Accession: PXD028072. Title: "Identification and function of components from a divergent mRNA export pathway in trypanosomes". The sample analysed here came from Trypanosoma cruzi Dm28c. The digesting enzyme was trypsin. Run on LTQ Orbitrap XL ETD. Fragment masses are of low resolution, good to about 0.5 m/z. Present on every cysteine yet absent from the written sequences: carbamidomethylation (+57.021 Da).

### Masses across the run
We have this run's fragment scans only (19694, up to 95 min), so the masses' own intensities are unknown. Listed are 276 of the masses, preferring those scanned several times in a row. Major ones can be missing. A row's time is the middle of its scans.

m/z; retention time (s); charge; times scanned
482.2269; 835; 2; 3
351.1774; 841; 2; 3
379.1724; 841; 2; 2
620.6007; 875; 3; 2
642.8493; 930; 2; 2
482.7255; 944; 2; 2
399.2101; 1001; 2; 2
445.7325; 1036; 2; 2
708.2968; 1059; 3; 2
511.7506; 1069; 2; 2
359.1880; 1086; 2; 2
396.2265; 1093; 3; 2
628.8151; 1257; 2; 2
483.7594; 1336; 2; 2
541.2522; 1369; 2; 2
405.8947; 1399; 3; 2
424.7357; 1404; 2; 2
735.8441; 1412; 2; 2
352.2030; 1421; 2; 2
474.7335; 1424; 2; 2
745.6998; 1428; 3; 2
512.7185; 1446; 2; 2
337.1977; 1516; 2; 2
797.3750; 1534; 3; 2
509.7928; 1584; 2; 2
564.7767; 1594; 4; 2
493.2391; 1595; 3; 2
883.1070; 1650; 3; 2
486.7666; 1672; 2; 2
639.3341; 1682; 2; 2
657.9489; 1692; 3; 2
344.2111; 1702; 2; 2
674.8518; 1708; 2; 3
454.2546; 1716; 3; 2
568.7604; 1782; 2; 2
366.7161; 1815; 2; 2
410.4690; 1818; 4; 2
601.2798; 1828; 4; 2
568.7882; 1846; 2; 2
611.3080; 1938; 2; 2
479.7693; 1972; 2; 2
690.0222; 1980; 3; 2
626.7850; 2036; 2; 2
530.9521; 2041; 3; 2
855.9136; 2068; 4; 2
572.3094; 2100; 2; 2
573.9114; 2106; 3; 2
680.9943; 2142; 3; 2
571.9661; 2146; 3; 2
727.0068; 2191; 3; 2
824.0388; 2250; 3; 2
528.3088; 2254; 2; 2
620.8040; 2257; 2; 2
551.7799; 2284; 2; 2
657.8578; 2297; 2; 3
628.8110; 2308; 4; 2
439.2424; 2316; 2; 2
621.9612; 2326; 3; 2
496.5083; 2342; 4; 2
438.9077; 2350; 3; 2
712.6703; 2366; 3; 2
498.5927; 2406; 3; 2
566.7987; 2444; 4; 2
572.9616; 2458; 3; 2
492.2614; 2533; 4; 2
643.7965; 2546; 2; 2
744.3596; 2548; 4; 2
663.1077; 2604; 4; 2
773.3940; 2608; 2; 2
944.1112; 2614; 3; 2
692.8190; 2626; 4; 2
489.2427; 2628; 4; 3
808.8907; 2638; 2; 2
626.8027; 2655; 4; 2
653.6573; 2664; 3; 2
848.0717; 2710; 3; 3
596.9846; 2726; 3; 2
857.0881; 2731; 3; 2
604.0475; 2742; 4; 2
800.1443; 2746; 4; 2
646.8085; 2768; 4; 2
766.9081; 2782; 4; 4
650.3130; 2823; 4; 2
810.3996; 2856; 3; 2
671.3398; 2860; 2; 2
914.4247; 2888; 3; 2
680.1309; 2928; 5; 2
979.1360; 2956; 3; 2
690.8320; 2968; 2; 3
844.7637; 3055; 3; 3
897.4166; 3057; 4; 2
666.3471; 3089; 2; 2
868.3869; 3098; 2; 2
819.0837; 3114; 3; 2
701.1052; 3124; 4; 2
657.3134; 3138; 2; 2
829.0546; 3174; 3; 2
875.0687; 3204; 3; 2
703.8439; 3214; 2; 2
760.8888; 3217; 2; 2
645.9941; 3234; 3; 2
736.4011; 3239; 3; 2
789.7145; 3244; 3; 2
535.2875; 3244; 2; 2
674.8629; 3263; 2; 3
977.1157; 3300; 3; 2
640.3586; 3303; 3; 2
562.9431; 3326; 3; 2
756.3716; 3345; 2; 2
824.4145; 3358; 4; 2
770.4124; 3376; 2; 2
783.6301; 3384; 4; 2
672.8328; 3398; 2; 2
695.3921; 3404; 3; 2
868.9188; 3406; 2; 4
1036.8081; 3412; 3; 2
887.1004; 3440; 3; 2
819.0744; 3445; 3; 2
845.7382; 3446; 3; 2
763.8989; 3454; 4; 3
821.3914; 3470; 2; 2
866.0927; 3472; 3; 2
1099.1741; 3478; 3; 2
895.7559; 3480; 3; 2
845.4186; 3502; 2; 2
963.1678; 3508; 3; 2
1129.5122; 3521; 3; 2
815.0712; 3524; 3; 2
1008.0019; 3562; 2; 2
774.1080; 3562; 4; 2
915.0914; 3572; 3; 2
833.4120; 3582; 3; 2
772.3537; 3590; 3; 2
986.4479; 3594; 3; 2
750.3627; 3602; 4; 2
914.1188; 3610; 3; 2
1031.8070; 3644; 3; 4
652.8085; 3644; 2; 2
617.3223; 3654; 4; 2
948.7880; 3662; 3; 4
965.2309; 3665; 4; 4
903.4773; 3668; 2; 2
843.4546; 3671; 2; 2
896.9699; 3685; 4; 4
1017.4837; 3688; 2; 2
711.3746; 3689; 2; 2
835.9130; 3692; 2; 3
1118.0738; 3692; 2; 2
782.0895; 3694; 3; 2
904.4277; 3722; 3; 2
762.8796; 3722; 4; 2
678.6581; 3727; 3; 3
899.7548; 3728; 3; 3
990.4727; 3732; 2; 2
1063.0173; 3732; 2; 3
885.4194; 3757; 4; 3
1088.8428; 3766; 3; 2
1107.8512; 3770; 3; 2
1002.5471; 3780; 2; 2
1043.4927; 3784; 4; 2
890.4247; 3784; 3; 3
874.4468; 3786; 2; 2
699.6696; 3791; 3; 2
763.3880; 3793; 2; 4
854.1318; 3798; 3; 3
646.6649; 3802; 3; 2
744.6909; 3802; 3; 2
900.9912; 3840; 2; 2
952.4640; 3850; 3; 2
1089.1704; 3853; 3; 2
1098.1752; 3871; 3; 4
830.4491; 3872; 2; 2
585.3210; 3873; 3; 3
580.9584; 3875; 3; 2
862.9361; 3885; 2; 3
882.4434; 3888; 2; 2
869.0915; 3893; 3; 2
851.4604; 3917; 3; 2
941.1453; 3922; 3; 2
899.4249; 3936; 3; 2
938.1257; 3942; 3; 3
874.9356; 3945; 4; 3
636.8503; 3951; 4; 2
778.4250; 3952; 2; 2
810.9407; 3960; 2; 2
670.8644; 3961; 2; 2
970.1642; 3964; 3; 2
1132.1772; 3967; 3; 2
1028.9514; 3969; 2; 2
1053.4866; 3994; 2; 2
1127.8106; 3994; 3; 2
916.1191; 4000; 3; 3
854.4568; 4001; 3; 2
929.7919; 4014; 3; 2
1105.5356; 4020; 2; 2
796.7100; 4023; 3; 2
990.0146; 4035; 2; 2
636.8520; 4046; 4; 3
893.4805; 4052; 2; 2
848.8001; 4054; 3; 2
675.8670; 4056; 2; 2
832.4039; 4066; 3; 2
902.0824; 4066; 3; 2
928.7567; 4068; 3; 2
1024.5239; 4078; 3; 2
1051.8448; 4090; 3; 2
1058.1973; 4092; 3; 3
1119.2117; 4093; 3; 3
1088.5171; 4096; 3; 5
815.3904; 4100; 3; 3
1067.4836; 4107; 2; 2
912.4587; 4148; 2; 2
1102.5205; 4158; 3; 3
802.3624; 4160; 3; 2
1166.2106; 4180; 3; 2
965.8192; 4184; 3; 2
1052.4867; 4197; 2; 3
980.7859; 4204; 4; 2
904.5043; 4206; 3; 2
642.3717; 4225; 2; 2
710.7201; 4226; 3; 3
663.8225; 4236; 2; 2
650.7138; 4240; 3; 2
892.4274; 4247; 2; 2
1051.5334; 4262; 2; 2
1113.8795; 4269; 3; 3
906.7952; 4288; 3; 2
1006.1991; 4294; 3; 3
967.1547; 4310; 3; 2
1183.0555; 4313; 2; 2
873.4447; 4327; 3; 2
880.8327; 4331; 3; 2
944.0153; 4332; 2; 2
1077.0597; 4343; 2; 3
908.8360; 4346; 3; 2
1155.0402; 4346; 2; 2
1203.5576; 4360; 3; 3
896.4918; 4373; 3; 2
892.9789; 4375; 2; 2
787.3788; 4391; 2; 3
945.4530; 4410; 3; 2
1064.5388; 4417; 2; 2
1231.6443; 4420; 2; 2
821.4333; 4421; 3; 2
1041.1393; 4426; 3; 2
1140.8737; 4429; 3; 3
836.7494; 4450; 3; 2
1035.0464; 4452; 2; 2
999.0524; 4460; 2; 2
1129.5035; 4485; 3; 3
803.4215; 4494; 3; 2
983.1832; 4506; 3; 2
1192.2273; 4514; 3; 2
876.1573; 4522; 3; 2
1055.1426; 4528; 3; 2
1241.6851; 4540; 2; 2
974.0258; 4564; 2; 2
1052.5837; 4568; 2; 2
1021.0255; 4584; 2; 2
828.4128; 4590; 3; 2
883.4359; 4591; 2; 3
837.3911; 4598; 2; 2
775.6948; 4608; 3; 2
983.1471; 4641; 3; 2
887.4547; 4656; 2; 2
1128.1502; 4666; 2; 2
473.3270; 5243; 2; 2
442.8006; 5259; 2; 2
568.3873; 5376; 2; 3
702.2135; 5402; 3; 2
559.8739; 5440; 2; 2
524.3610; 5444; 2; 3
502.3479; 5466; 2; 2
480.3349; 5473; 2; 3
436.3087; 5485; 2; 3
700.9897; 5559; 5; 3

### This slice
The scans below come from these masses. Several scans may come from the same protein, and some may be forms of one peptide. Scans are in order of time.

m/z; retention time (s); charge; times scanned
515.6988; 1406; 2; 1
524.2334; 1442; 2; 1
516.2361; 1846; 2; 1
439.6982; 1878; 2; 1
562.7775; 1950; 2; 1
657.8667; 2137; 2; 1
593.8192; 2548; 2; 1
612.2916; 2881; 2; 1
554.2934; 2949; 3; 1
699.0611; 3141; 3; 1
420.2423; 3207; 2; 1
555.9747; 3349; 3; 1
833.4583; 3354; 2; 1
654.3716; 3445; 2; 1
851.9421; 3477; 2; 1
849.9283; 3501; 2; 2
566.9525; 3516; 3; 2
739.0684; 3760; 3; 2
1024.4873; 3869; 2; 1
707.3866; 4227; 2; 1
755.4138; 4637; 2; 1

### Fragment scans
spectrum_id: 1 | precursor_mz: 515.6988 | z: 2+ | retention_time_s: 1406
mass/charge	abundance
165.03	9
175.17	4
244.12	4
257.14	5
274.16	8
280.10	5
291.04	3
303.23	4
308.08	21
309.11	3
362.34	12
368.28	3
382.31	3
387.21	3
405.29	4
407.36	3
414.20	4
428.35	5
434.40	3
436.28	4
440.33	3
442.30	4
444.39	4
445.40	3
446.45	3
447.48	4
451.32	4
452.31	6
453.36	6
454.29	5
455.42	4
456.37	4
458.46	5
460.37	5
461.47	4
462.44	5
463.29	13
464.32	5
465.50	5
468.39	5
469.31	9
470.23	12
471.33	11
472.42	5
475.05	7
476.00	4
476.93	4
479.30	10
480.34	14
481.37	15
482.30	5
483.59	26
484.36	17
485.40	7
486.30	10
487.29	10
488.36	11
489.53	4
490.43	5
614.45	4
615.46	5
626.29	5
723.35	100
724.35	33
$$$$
Peak identities: y1 +R (175.17), y2 +Q (303.23), y3 +C (463.29), y4 +Y (626.29), y5 +P (723.35), y5^2+ (362.34), b2 +M(+15.99)C (308.08), b3 +P (405.29), b3-18 (387.21), a2 (280.10), y3 isotope (464.32), y5 isotope (724.35)
Best hit: M(+15.99)CPYCQR
Conf.: 99%
Lower-ranked matches: -
From: Thiol-dependent reductase 1 (TCDM_06784, V5DBY4)

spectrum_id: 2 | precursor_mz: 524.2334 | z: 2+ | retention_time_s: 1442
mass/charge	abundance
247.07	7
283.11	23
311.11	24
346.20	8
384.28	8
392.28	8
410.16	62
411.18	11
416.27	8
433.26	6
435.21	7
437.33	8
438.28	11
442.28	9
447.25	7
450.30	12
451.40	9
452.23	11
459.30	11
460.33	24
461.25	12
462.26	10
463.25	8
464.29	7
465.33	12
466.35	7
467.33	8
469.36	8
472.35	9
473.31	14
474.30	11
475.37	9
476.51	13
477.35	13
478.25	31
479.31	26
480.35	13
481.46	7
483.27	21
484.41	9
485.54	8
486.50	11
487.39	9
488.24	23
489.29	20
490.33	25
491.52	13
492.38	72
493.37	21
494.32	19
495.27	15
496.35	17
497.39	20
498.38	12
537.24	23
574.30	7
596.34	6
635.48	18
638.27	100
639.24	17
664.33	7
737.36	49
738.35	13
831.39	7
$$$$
Peak identities: y3 +M(+15.99)QR (450.30), y4 +S (537.24), y5 +T (638.27), y6 +V (737.36), b2 +M(+15.99)Y (311.11), b3 +V (410.16), y3-17 (433.26), b3-18 (392.28), a2 (283.11), b3 isotope (411.18), y5 isotope (639.24), y6 isotope (738.35)
Best hit: M(+15.99)YVTSM(+15.99)QR
Conf.: 99%
Lower-ranked matches: -
From: Thiol-dependent reductase 1 (TCDM_06784, V5DBY4)

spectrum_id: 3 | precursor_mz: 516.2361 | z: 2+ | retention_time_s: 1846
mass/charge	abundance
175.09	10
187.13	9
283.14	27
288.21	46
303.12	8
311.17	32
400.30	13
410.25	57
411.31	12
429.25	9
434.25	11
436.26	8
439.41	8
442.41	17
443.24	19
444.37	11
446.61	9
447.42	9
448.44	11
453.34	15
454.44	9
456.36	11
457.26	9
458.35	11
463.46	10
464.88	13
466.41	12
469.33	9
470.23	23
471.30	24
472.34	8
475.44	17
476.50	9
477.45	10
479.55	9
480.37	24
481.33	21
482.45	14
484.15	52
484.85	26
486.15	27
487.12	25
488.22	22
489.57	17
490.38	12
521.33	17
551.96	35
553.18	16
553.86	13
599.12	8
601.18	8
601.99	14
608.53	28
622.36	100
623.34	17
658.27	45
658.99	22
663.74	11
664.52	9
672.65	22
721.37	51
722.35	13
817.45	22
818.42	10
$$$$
Against scan 2, this peptide measures about 15.99 Da lighter. Recurring here: scan 2's b2 and b3. Moved by the same mass: scan 2's y3 to 434.25, y4 to 521.33, y5 to 622.36, y6 to 721.37.
Peak identities: y1 +R (175.09), y2 +Q (303.12), y3 +M (434.25), y4 +S (521.33), y5 +T (622.36), y6 +V (721.37), b2 +M(+15.99)Y (311.17), b3 +V (410.25), a2 (283.14), b3 isotope (411.31), y5 isotope (623.34), y6 isotope (722.35)
Best hit: M(+15.99)YVTSMQR
Conf.: 99%
Lower-ranked matches: -
From: Thiol-dependent reductase 1 (TCDM_06784, V5DBY4)

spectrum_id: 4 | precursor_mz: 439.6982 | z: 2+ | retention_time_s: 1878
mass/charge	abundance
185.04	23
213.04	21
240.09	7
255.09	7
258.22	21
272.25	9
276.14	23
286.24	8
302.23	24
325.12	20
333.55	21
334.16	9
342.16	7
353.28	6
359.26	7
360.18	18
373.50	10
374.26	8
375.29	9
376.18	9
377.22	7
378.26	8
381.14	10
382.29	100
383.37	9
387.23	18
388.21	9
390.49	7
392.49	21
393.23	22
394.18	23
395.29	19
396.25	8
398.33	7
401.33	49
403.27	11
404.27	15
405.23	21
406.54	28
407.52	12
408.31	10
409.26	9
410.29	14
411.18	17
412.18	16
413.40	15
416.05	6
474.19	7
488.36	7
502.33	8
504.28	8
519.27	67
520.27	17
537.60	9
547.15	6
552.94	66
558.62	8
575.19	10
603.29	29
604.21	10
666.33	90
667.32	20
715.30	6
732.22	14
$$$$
Peak identities: y2 +EK (276.14), y3 +E (405.23), y4 +N (519.27), y5 +F (666.33), y6^2+ +P (382.29), b2 +DP (213.04), b3 +F (360.18), b4 +N (474.19), b5 +E (603.29), b6 +E (732.22), y2-18 (258.22), y3-18 (387.23), b3-18 (342.16), b6-17 (715.30), a2 (185.04), y4 isotope (520.27), b5 isotope (604.21), y5 isotope (667.32)
Best hit: DPFNEEK
Conf.: 99%
Lower-ranked matches: -
From: Thiol-dependent reductase 1 (TCDM_06784, V5DBY4)

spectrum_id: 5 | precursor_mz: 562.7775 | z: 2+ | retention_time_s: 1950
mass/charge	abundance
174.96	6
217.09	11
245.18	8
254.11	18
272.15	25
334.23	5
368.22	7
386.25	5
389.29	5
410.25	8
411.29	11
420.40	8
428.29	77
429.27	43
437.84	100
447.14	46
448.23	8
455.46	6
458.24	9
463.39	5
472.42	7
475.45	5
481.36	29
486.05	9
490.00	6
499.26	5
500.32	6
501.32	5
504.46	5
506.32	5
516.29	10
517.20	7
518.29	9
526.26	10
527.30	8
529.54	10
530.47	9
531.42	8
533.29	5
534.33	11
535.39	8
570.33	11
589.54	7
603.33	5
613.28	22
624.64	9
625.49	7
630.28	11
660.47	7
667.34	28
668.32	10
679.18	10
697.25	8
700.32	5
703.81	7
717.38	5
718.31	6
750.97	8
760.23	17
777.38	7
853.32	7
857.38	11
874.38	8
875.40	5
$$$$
Peak identities: y1 +R (174.96), y2 +P (272.15), y3 +R (428.29), y5 +SD (630.28), y6 +F (777.38), y6^2+ (389.29), y7 +P (874.38), y7^2+ (437.84), y8^2+ +S (481.36), b6 (697.25), b7 +R (853.32), y2-18 (254.11), y3-18 (410.25), y3-17 (411.29), y4-17 (526.26), y5-17 (613.28), y7-17 (857.38), b6-18 (679.18), y7 isotope (875.40)
Best hit: YSPFSDRPR
Conf.: 99%
Lower-ranked matches: -
From: Thiol-dependent reductase 1 (TCDM_06784, V5DBY4)

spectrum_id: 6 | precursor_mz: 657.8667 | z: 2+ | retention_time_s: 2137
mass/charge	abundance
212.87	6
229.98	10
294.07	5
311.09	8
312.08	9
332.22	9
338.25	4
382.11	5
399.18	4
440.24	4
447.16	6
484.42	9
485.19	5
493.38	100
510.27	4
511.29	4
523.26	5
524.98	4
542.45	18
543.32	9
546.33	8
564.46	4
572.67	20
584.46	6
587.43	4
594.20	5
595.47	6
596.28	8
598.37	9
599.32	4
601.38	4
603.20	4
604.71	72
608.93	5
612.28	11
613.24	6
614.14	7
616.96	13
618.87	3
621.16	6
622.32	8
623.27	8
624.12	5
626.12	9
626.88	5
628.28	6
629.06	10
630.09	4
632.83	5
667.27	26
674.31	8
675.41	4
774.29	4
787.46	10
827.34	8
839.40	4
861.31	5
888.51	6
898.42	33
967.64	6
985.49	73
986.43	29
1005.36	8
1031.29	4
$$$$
Peak identities: y3 +GKK (332.22), y4 +D (447.16), y5 +V (546.33), y6 +Q (674.31), y7 +L (787.46), y8 +T (888.51), y9 +P (985.49), y9^2+ (493.38), y9-18 (967.64), y9-18^2+ (484.42), b3-18 (312.08), b5-18 (510.27), a4 (399.18), y6 isotope (675.41), y9 isotope (986.43)
Best hit: ETVPTLQVDGKK
Conf.: 99%
Lower-ranked matches: -
From: Thiol-dependent reductase 1 (TCDM_06784, V5DBY4)

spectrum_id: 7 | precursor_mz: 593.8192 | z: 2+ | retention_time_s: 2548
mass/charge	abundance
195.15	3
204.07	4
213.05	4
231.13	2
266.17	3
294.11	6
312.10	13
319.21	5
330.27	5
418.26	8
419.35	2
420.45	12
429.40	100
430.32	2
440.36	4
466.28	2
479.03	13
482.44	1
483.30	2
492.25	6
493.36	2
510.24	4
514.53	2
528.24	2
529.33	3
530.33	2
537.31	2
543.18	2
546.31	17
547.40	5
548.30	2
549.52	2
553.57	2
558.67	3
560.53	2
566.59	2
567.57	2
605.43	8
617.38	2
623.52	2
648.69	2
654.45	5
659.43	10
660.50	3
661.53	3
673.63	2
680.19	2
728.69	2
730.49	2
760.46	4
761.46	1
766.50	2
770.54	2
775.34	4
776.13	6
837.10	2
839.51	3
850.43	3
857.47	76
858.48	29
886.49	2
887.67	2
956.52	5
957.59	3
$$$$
Against scan 6, this peptide measures about 128.10 Da lighter. Shifted by that mass: that scan's y3 to 204.07 (y2 here), y4 to 319.21 (y3 here), y5 to 418.26 (y4 here), y6 to 546.31 (y5 here), y7 to 659.43 (y6 here).
Peak identities: y2 +GK (204.07), y3 +D (319.21), y4 +V (418.26), y5 +Q (546.31), y6 +L (659.43), y7 +T (760.46), y8 +P (857.47), y8^2+ (429.40), y9 +V (956.52), y9^2+ (479.03), y8-18 (839.51), y8-18^2+ (420.45), b2-18 (213.05), b3-18 (312.10), b5-18 (510.24), b8-18 (850.43), y4 isotope (419.35), y5 isotope (547.40), y6 isotope (660.50), y7 isotope (761.46), y8 isotope (858.48), y9 isotope (957.59)
Best hit: ETVPTLQVDGK
Conf.: 99%
Lower-ranked matches: -
From: Thiol-dependent reductase 1 (TCDM_06784, V5DBY4)

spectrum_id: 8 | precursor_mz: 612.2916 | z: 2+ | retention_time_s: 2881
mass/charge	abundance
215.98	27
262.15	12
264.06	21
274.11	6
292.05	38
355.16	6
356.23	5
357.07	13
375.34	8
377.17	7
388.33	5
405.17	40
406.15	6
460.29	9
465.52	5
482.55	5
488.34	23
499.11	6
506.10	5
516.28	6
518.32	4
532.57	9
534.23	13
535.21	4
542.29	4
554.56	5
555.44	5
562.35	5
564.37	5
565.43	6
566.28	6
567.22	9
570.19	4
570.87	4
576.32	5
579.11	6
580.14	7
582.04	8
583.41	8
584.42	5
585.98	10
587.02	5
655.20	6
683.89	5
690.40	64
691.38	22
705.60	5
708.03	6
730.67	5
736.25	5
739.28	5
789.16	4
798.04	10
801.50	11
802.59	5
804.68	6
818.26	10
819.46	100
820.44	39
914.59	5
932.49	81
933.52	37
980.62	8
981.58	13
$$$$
Peak identities: y2 +SR (262.15), y3 +I (375.34), y4 +L (488.34), y6 +SD (690.40), y7 +E (819.46), y8 +I (932.49), y9^2+ +M (532.57), b2 +CM (292.05), b3 +I (405.17), b4 +E (534.23), b6 +SD (736.25), y7-18 (801.50), y8-18 (914.59), b2-18 (274.11), b4-18 (516.28), a2 (264.06), a3 (377.17), b3 isotope (406.15), b4 isotope (535.21), y6 isotope (691.38), y7-18 isotope (802.59), y7 isotope (820.44), y8 isotope (933.52)
Best hit: CMIESDLISR
Conf.: 99%
Lower-ranked matches: -
From: Thiol-dependent reductase 1 (TCDM_06784, V5DBY4)

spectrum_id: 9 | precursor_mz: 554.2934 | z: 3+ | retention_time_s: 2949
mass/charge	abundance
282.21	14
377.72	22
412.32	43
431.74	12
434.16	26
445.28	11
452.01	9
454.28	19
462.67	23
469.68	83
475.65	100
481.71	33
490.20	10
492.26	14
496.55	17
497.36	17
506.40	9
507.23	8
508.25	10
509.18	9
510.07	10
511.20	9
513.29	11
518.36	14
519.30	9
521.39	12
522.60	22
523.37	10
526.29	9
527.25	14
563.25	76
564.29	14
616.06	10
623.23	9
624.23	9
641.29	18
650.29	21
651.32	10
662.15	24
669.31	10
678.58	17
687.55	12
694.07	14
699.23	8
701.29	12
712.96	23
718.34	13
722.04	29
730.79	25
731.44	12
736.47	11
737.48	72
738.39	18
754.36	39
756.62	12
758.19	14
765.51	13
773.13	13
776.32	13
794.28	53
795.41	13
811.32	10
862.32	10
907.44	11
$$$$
Peak identities: y4 (563.25), y5 +S (650.29), y6 +S (737.48), y7 +G (794.28), y8 +I (907.44), y13^2+ (687.55), y14^2+ +S (730.79), b7 (641.29), b8 +L (754.36), b8^2+ (377.72), b11^2+ +IGS (506.40), y7-18 (776.32), b7-18 (623.23), y4 isotope (564.29), y5 isotope (651.32), y6 isotope (738.39), y7 isotope (795.41)
Best hit: ISSPANALIGSSPYQR
Conf.: 99%
Lower-ranked matches: -
From: Thiol-dependent reductase 1 (TCDM_06784, V5DBY4)

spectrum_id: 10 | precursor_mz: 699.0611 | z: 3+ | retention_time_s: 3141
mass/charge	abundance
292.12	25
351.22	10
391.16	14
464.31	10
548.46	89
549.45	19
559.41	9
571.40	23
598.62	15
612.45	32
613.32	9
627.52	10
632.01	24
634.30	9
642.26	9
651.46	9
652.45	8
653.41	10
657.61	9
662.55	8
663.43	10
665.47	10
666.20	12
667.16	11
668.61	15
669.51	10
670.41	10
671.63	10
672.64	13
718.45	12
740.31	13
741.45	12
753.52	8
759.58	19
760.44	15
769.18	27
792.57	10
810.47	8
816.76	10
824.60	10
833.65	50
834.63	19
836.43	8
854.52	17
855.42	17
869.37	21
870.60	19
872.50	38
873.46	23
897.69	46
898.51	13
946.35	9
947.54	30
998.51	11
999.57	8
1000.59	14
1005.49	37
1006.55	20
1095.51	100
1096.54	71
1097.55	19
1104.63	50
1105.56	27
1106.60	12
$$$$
Peak identities: y3 +GFK (351.22), y4 +I (464.31), y6 +YI (740.31), y7 +E (869.37), y8 +E (998.51), y9 +P (1095.51), y9^2+ (548.46), y10^2+ +K (612.45), y12^2+ +VL (718.45), y13^2+ +T (769.18), y14^2+ +E (833.65), y15^2+ +K (897.69), y16^2+ +V (947.54), b8 (872.50), b9 +K (1000.59), b14^2+ (816.76), b6-18 (642.26), b8-18 (854.52), b8-17 (855.42), b5 or y5-18 (559.41), b8 isotope (873.46), y8 isotope (999.57), y9 isotope (1096.54)
Best hit: TTVKETVLKPEEYIIGFK
Conf.: 99%
Lower-ranked matches: -
From: Thiol-dependent reductase 1 (TCDM_06784, V5DBY4)

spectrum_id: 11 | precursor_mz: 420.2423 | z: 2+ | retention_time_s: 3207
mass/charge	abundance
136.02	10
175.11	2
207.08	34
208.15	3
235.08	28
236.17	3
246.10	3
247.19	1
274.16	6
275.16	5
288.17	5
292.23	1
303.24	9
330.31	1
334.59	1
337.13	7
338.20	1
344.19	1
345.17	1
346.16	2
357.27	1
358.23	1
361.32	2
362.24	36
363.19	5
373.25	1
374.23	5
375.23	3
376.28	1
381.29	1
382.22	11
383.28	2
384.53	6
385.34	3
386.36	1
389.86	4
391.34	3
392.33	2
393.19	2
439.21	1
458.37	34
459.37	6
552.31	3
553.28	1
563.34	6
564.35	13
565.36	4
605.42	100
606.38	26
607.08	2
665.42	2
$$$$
Peak identities: y2 +LR (288.17), y4 +GL (458.37), y5 +F (605.42), y5^2+ (303.24), b2 +AY (235.08), b3 +F (382.22), b5 +GL (552.31), a2 (207.08), Y immonium (136.02), y4 isotope (459.37), b5 isotope (553.28), y5 isotope (606.38)
Best hit: AYFGLLR
Conf.: 99%
Lower-ranked matches: -
From: Thiol-dependent reductase 1 (TCDM_06784, V5DBY4)

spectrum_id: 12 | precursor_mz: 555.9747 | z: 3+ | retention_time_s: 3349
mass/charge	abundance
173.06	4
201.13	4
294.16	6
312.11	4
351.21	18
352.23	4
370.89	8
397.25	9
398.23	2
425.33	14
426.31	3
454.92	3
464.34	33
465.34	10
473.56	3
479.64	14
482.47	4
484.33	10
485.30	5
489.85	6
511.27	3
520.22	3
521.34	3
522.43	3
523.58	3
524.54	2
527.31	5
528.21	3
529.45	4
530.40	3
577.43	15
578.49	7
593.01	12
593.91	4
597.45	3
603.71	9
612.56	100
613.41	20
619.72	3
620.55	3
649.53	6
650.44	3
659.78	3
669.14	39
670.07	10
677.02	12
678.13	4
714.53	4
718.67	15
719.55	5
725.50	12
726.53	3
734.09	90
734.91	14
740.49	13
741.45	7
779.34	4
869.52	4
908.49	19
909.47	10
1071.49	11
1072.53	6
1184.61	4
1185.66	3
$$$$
Against scan 10, this peptide measures about 429.26 Da lighter. The peaks in common include scan 10's y3, y4, y6, y7, y10^2+ and y12^2+.
Peak identities: y2 +FK (294.16), y3 +G (351.21), y4 +I (464.34), y5 +I (577.43), y6 +Y (740.49), y6^2+ (370.89), y7 +E (869.52), y10^2+ +KPE (612.56), y11^2+ +L (669.14), y12^2+ +V (718.67), y12^3+ (479.64), b3-18 (312.11), b4-18 (425.33), b8-18 (908.49), b9-18 (1071.49), b10-18^2+ (593.01), y10-18^2+ or y10-17^2+ (603.71), y3 isotope (352.23), b4-18 isotope (426.31), y4 isotope (465.34), y5 isotope (578.49), y6 isotope (741.45), b8-18 isotope (909.47), b9-18 isotope (1072.53)
Best hit: ETVLKPEEYIIGFK
Conf.: 99%
Lower-ranked matches: -
From: Thiol-dependent reductase 1 (TCDM_06784, V5DBY4)

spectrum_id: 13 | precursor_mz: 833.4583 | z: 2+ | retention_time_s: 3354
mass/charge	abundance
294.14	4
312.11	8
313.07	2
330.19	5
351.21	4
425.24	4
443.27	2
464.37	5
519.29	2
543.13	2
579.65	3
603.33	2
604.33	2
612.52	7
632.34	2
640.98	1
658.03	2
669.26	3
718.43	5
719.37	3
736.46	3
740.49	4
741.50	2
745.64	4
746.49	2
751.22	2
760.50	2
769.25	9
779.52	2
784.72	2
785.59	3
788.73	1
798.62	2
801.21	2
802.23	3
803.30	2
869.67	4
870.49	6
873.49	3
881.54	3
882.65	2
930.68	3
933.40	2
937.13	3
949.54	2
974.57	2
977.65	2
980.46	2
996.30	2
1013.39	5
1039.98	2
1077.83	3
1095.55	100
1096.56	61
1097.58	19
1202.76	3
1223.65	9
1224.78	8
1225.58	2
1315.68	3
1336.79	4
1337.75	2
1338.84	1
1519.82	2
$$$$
The same neutral mass as scan 12, at another charge and at about the same time. Recurring here: scan 12's y2, y3, y4, y6, y10^2+ and y12^2+.
Peak identities: y2 +FK (294.14), y3 +G (351.21), y4 +I (464.37), y6 +YI (740.49), y9 +PEE (1095.55), y10 +K (1223.65), y10^2+ (612.52), y11 +L (1336.79), y12^2+ +V (718.43), y13^2+ +T (769.25), b3 +ETV (330.19), b4 +L (443.27), b10 (1202.76), b11 +I (1315.68), y8-18 (980.46), b3-18 (312.11), b4-18 (425.24), b7-18 (779.52), y6 isotope (741.50), y9 isotope (1096.56), y10 isotope (1224.78), y11 isotope (1337.75)
Best hit: ETVLKPEEYIIGFK
Conf.: 99%
Lower-ranked matches: -
From: Thiol-dependent reductase 1 (TCDM_06784, V5DBY4)

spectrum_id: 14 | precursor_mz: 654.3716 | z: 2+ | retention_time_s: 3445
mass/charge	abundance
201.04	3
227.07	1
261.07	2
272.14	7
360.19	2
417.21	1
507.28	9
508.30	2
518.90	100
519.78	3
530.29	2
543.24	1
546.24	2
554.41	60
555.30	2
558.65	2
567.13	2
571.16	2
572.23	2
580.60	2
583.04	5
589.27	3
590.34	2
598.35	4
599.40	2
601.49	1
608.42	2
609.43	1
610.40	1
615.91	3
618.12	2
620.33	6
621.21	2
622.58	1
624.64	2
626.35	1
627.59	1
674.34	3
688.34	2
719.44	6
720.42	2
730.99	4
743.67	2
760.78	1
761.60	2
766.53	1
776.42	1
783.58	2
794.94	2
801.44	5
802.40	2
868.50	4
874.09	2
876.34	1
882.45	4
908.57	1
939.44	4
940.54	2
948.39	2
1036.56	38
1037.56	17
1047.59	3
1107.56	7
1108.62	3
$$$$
Peak identities: y4 (507.28), y5 +L (620.33), y6 +V (719.44), y7 +Y (882.45), y8 +G (939.44), y9 +P (1036.56), y9^2+ (518.90), y10 +A (1107.56), y10^2+ (554.41), b2 +SL (201.04), b3 +A (272.14), b6 +PGY (589.27), b7 +V (688.34), b8 +L (801.44), b9 +F (948.39), b10 +V (1047.59), y4 isotope (508.30), b6 isotope (590.34), y5 isotope (621.21), y6 isotope (720.42), b8 isotope (802.40), y8 isotope (940.54), y9 isotope (1037.56), y10 isotope (1108.62)
Best hit: SLAPGYVLFVNK
Conf.: 99%
Lower-ranked matches: -
From: Thiol-dependent reductase 1 (TCDM_06784, V5DBY4)

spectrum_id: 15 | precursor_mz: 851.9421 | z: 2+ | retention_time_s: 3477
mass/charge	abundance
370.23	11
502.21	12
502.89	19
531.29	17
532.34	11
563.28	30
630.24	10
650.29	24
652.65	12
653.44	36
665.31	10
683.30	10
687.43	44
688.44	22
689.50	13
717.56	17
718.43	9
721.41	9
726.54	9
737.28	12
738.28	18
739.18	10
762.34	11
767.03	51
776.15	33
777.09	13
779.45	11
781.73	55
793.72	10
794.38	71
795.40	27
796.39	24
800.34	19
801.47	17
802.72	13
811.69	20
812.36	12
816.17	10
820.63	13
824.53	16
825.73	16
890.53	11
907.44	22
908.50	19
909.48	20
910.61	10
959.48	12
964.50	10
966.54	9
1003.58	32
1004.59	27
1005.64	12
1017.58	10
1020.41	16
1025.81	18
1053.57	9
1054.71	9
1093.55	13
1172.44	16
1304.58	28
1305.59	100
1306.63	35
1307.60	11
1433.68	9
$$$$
Peak identities: y4 (563.28), y5 +S (650.29), y6 +S (737.28), y7 +G (794.38), y8 +I (907.44), y9 +L (1020.41), y13^2+ (687.43), b7 (683.30), b9 +LI (909.48), b10 +G (966.54), b11 +S (1053.57), b7-18 (665.31), b8-17 (779.45), y7 isotope (795.40), b9 isotope (910.61)
Best hit: (+42.01)-ISSPANALIGSSPYQR
Conf.: 35%
Lower-ranked matches: -
From: Thiol-dependent reductase 1 (TCDM_06784, V5DBY4), if the peptide is right

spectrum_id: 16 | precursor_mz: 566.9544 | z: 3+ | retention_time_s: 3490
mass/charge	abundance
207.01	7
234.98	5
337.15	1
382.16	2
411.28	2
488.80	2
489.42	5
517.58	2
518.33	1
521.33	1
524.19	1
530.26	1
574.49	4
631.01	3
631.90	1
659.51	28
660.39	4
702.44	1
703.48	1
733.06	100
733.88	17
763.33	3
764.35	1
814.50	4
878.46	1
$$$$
Against scan 11, this peptide measures about 859.37 Da heavier. Recurring here: that scan's b2 and b3. Moved by the same mass, divided by the ion's charge: that scan's y5^2+ to 733.06 (y12^2+ here).
Peak identities: y6 (763.33), y7 +D (878.46), y9^2+ +LR (574.49), y10^2+ +L (631.01), y11^2+ +G (659.51), y12^2+ +F (733.06), y13^2+ +Y (814.50), b2 +AY (234.98), b3 +F (382.16), a2 (207.01), y6 isotope (764.35)
Best hit: AYFGLLRDPFNEEK
Conf.: 99%
Lower-ranked matches: -
From: Thiol-dependent reductase 1 (TCDM_06784, V5DBY4)

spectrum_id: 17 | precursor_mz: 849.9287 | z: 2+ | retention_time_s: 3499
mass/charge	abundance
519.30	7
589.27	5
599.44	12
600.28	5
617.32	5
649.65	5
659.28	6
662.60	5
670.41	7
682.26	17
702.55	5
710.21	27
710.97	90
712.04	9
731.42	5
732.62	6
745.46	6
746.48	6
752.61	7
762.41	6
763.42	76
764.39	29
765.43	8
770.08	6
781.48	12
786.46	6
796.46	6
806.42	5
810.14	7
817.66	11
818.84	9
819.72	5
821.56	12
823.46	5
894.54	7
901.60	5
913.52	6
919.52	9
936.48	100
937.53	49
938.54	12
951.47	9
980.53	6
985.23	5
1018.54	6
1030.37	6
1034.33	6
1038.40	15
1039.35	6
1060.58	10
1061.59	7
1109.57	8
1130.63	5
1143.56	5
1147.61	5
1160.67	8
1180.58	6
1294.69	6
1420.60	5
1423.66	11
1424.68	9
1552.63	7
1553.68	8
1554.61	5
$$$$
Compared with scan 4, this peptide measures about 820.46 Da heavier. Recurring here: that scan's y4. Shifted by that mass: that scan's b3 to 1180.58 (b10 here), b4 to 1294.69 (b11 here), b5 to 1423.66 (b12 here).
Peak identities: y4 (519.30), y6 +PF (763.42), y9 +LRD (1147.61), b7 (821.56), b8 +D (936.48), b10 +PF (1180.58), b11 +N (1294.69), b12 +E (1423.66), y6-18 (745.46), y6-17 (746.48), y9-17 (1130.63), b8-17 (919.52), y6 isotope (764.39), b8 isotope (937.53), b12 isotope (1424.68)
Best hit: AYFGLLRDPFNEEK
Conf.: 99%
Lower-ranked matches: -
From: Thiol-dependent reductase 1 (TCDM_06784, V5DBY4)

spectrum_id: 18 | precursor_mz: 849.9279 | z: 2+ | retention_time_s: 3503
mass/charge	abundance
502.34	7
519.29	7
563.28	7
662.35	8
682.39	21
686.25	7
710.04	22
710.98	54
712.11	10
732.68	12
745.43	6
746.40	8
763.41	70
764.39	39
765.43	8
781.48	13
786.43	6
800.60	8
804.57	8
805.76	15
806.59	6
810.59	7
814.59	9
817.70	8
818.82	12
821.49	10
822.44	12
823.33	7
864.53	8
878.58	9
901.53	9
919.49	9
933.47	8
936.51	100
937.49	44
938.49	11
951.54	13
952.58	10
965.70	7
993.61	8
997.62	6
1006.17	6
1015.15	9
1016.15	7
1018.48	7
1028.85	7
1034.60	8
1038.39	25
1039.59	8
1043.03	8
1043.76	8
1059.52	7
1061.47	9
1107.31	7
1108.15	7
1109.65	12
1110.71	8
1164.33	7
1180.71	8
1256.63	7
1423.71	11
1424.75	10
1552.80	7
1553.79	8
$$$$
Same neutral mass as scan 16, at another charge and at about the same time. Recurring here: scan 16's y6, y7 and y13^2+.
Peak identities: y4 (519.29), y6 +PF (763.41), y7 +D (878.58), y8 +R (1034.60), y13^2+ (814.59), b7 (821.49), b8 +D (936.51), b10 +PF (1180.71), b12 +NE (1423.71), b13 +E (1552.80), y4-17 (502.34), y6-18 (745.43), y6-17 (746.40), b7-17 (804.57), b8-17 (919.49), y6 isotope (764.39), b8 isotope (937.49), b12 isotope (1424.75), b13 isotope (1553.79)
Best hit: AYFGLLRDPFNEEK
Conf.: 99%
Lower-ranked matches: -
From: Thiol-dependent reductase 1 (TCDM_06784, V5DBY4)

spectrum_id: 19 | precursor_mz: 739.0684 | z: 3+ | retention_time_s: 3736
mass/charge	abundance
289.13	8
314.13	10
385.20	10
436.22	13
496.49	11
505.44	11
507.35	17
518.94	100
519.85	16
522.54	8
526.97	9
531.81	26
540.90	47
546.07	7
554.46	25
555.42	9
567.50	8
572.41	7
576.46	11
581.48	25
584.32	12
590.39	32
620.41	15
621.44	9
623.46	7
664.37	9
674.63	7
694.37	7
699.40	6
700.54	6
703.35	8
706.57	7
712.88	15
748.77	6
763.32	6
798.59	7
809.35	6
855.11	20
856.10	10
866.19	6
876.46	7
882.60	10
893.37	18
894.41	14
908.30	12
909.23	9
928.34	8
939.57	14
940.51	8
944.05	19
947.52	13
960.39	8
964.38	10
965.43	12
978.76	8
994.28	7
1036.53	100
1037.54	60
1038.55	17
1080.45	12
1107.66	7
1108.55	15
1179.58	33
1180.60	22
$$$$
Against scan 14, the neutral mass is about 907.45 Da heavier. Shared peaks include that scan's y4, y5, y7, y8, y9, y9^2+, y10 and y10^2+. Moved by the same mass: scan 14's b2 to 1108.55 (b10 here), b3 to 1179.58 (b11 here).
Peak identities: y4 (507.35), y5 +L (620.41), y7 +YV (882.60), y8 +G (939.57), y9 +P (1036.53), y9^2+ (518.94), y10 +A (1107.66), y10^2+ (554.46), b4 (385.20), b10 (1108.55), b11 +A (1179.58), b11^2+ (590.39), b14^2+ +PGY (748.77), b15^2+ +V (798.59), b16^2+ +L (855.11), b17^2+ +F (928.34), b11-18^2+ (581.48), a7 (694.37), y8 isotope (940.51), y9 isotope (1037.54), b11 isotope (1180.60)
Best hit: VPTSHVTWSLAPGYVLFVNK
Conf.: 99%
Lower-ranked matches: -
From: Thiol-dependent reductase 1 (TCDM_06784, V5DBY4)

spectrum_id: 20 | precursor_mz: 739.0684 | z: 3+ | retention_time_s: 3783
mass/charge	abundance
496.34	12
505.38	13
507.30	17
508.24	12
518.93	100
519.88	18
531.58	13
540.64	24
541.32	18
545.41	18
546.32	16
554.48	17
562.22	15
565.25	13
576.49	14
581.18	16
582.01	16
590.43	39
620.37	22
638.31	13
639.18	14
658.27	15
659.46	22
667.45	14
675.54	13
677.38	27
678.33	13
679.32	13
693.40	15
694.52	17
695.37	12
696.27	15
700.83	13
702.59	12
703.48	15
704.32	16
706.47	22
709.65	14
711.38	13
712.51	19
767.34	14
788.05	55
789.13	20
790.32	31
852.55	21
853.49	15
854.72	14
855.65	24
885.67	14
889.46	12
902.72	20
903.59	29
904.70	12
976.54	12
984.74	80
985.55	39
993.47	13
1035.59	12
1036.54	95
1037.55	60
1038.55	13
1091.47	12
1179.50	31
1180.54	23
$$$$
The same precursor as scan 19. The peaks in common include scan 19's b11, b11^2+, y4, y5, y9, y9^2+ and y10^2+.
Peak identities: y4 (507.30), y5 +L (620.37), y9 (1036.54), y9^2+ (518.93), y10^2+ +A (554.48), b11 (1179.50), b11^2+ (590.43), b13^2+ +PG (667.45), b7-18 (704.32), y9 isotope (1037.55), b11 isotope (1180.54)
Best hit: VPTSHVTWSLAPGYVLFVNK
Conf.: 90%
Lower-ranked matches: -
From: Thiol-dependent reductase 1 (TCDM_06784, V5DBY4)

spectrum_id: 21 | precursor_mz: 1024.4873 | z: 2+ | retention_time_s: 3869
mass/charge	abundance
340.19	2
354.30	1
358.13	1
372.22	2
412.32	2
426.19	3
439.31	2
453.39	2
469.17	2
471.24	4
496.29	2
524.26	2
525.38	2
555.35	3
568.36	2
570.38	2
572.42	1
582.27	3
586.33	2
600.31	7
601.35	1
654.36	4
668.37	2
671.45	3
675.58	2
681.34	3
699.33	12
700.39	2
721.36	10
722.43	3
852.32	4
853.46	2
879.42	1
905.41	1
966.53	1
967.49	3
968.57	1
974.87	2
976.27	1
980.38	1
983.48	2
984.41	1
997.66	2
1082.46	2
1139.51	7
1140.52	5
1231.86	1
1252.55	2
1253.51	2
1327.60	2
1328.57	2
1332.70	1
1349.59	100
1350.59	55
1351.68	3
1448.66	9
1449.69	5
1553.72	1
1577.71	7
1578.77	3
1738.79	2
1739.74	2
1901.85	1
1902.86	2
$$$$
Peak identities: y3 +WYK (496.29), y5 +PQ (721.36), y6 +M (852.32), y7 +D (967.49), y8 +D (1082.46), y9 +G (1139.51), y10 +L (1252.55), y11 +P (1349.59), y11^2+ (675.58), y12 +V (1448.66), y13 +E (1577.71), b3 +LEE (372.22), b4 +V (471.24), b5 +E (600.31), b6 +V (699.33), b9 +PLG (966.53), b12 +DDM (1327.60), b15 +PQW (1738.79), b16 +Y (1901.85), b5-18 (582.27), b6-18 (681.34), a6 (671.45), b5 isotope (601.35), b6 isotope (700.39), y5 isotope (722.43), y6 isotope (853.46), y7 isotope (968.57), y9 isotope (1140.52), y10 isotope (1253.51), b12 isotope (1328.57), y11 isotope (1350.59), y12 isotope (1449.69), y13 isotope (1578.77), b15 isotope (1739.74), b16 isotope (1902.86)
Best hit: LEEVEVPLGDDMPQWYK
Conf.: 99%
Lower-ranked matches: -
From: Thiol-dependent reductase 1 (TCDM_06784, V5DBY4)

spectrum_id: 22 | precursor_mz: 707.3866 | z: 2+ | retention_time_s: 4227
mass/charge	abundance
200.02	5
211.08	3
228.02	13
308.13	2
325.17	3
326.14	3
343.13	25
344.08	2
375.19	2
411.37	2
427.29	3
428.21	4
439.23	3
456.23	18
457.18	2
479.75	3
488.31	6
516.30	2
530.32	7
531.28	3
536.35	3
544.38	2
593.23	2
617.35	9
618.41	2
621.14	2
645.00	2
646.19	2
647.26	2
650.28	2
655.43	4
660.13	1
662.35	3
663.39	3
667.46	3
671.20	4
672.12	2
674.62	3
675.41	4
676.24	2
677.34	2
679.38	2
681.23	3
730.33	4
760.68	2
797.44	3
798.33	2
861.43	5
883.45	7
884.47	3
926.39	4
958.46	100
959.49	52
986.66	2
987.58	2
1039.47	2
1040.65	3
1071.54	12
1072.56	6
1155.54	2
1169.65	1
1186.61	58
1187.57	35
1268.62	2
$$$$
Peak identities: y3 +DLK (375.19), y4 +I (488.31), y5 +E (617.35), y6 +L (730.33), y7 +M (861.43), y8 +P (958.46), y8^2+ (479.75), y9 +L (1071.54), y10 +D (1186.61), b2 +NI (228.02), b3 +D (343.13), b4 +L (456.23), b7 +PML (797.44), b8 +E (926.39), b9 +I (1039.47), b2-17 (211.08), b3-18 (325.17), b3-17 (326.14), b4-17 (439.23), a2 (200.02), a4 (428.21), b4 isotope (457.18), y5 isotope (618.41), b7 isotope (798.33), y8 isotope (959.49), y9 isotope (1072.56), y10 isotope (1187.57)
Best hit: NIDLPMLEIDLK
Conf.: 99%
Lower-ranked matches: -
From: Thiol-dependent reductase 1 (TCDM_06784, V5DBY4)

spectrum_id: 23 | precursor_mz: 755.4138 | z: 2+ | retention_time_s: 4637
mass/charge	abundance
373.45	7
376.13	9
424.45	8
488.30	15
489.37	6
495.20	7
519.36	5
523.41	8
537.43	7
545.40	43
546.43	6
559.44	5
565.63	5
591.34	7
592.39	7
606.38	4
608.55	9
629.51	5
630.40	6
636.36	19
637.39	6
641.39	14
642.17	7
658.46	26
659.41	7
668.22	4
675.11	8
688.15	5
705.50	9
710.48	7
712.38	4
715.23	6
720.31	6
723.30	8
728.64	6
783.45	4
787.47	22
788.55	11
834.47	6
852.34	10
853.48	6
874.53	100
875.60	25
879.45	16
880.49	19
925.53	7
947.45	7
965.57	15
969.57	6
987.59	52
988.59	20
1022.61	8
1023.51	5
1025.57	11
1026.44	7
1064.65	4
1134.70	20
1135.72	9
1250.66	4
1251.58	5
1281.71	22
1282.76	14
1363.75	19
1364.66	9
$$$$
Peak identities: y4 (488.30), y5 +G (545.40), y6 +I (658.46), y7 +E (787.47), y8 +S (874.53), y9 +L (987.59), y10 +F (1134.70), y11 +F (1281.71), b3 +VEF (376.13), b4 +F (523.41), b5 +L (636.36), b6 +S (723.30), b7 +E (852.34), b8 +I (965.57), b9 +G (1022.61), b11 +DL (1250.66), b12 +I (1363.75), y9-18 (969.57), b7-18 (834.47), b8-18 (947.45), a4 (495.20), y6-17 or y11^2+ (641.39), y4 isotope (489.37), y5 isotope (546.43), b5 isotope (637.39), y6 isotope (659.41), y7 isotope (788.55), b7 isotope (853.48), y8 isotope (875.60), y9 isotope (988.59), b9 isotope (1023.51), y10 isotope (1135.72), y11 isotope (1282.76), b12 isotope (1364.66)
Best hit: VEFFLSEIGDLIK
Conf.: 99%
Lower-ranked matches: -
From: Thiol-dependent reductase 1 (TCDM_06784, V5DBY4)

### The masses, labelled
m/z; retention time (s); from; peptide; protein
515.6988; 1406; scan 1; M(+15.99)CPYCQR; Thiol-dependent reductase 1 (V5DBY4)
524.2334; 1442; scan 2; M(+15.99)YVTSM(+15.99)QR; Thiol-dependent reductase 1 (V5DBY4)
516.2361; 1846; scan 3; M(+15.99)YVTSMQR; Thiol-dependent reductase 1 (V5DBY4)
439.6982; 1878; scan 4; DPFNEEK; Thiol-dependent reductase 1 (V5DBY4)
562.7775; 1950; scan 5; YSPFSDRPR; Thiol-dependent reductase 1 (V5DBY4)
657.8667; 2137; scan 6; ETVPTLQVDGKK; Thiol-dependent reductase 1 (V5DBY4)
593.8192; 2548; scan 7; ETVPTLQVDGK; Thiol-dependent reductase 1 (V5DBY4)
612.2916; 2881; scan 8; CMIESDLISR; Thiol-dependent reductase 1 (V5DBY4)
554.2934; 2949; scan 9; ISSPANALIGSSPYQR; Thiol-dependent reductase 1 (V5DBY4)
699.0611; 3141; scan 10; TTVKETVLKPEEYIIGFK; Thiol-dependent reductase 1 (V5DBY4)
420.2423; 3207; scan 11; AYFGLLR; Thiol-dependent reductase 1 (V5DBY4)
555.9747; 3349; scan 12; ETVLKPEEYIIGFK; Thiol-dependent reductase 1 (V5DBY4)
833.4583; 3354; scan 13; ETVLKPEEYIIGFK; Thiol-dependent reductase 1 (V5DBY4)
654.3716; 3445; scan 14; SLAPGYVLFVNK; Thiol-dependent reductase 1 (V5DBY4)
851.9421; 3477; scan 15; (+42.01)-ISSPANALIGSSPYQR (only a guess); Thiol-dependent reductase 1 (V5DBY4), if the peptide is right
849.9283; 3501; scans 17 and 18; AYFGLLRDPFNEEK; Thiol-dependent reductase 1 (V5DBY4)
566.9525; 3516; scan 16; AYFGLLRDPFNEEK; Thiol-dependent reductase 1 (V5DBY4)
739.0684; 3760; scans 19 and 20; VPTSHVTWSLAPGYVLFVNK; Thiol-dependent reductase 1 (V5DBY4)
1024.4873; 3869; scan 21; LEEVEVPLGDDMPQWYK; Thiol-dependent reductase 1 (V5DBY4)
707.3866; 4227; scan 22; NIDLPMLEIDLK; Thiol-dependent reductase 1 (V5DBY4)
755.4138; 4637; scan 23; VEFFLSEIGDLIK; Thiol-dependent reductase 1 (V5DBY4)

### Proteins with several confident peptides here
- Scans 1, 2, 3, 4, 5, 6, 7, 8, 9, 10, 11, 12, 13, 14, 16, 17, 18, 19, 20, 21, 22 and 23: 17 peptides of Thiol-dependent reductase 1 (TCDM_06784, V5DBY4). These scans cover residues 11-17, 29-45, 51-72, 77-92, 95-121, 187-212, 215-243 and 250-261 of its 445 residues. Scan 15 may belong here too.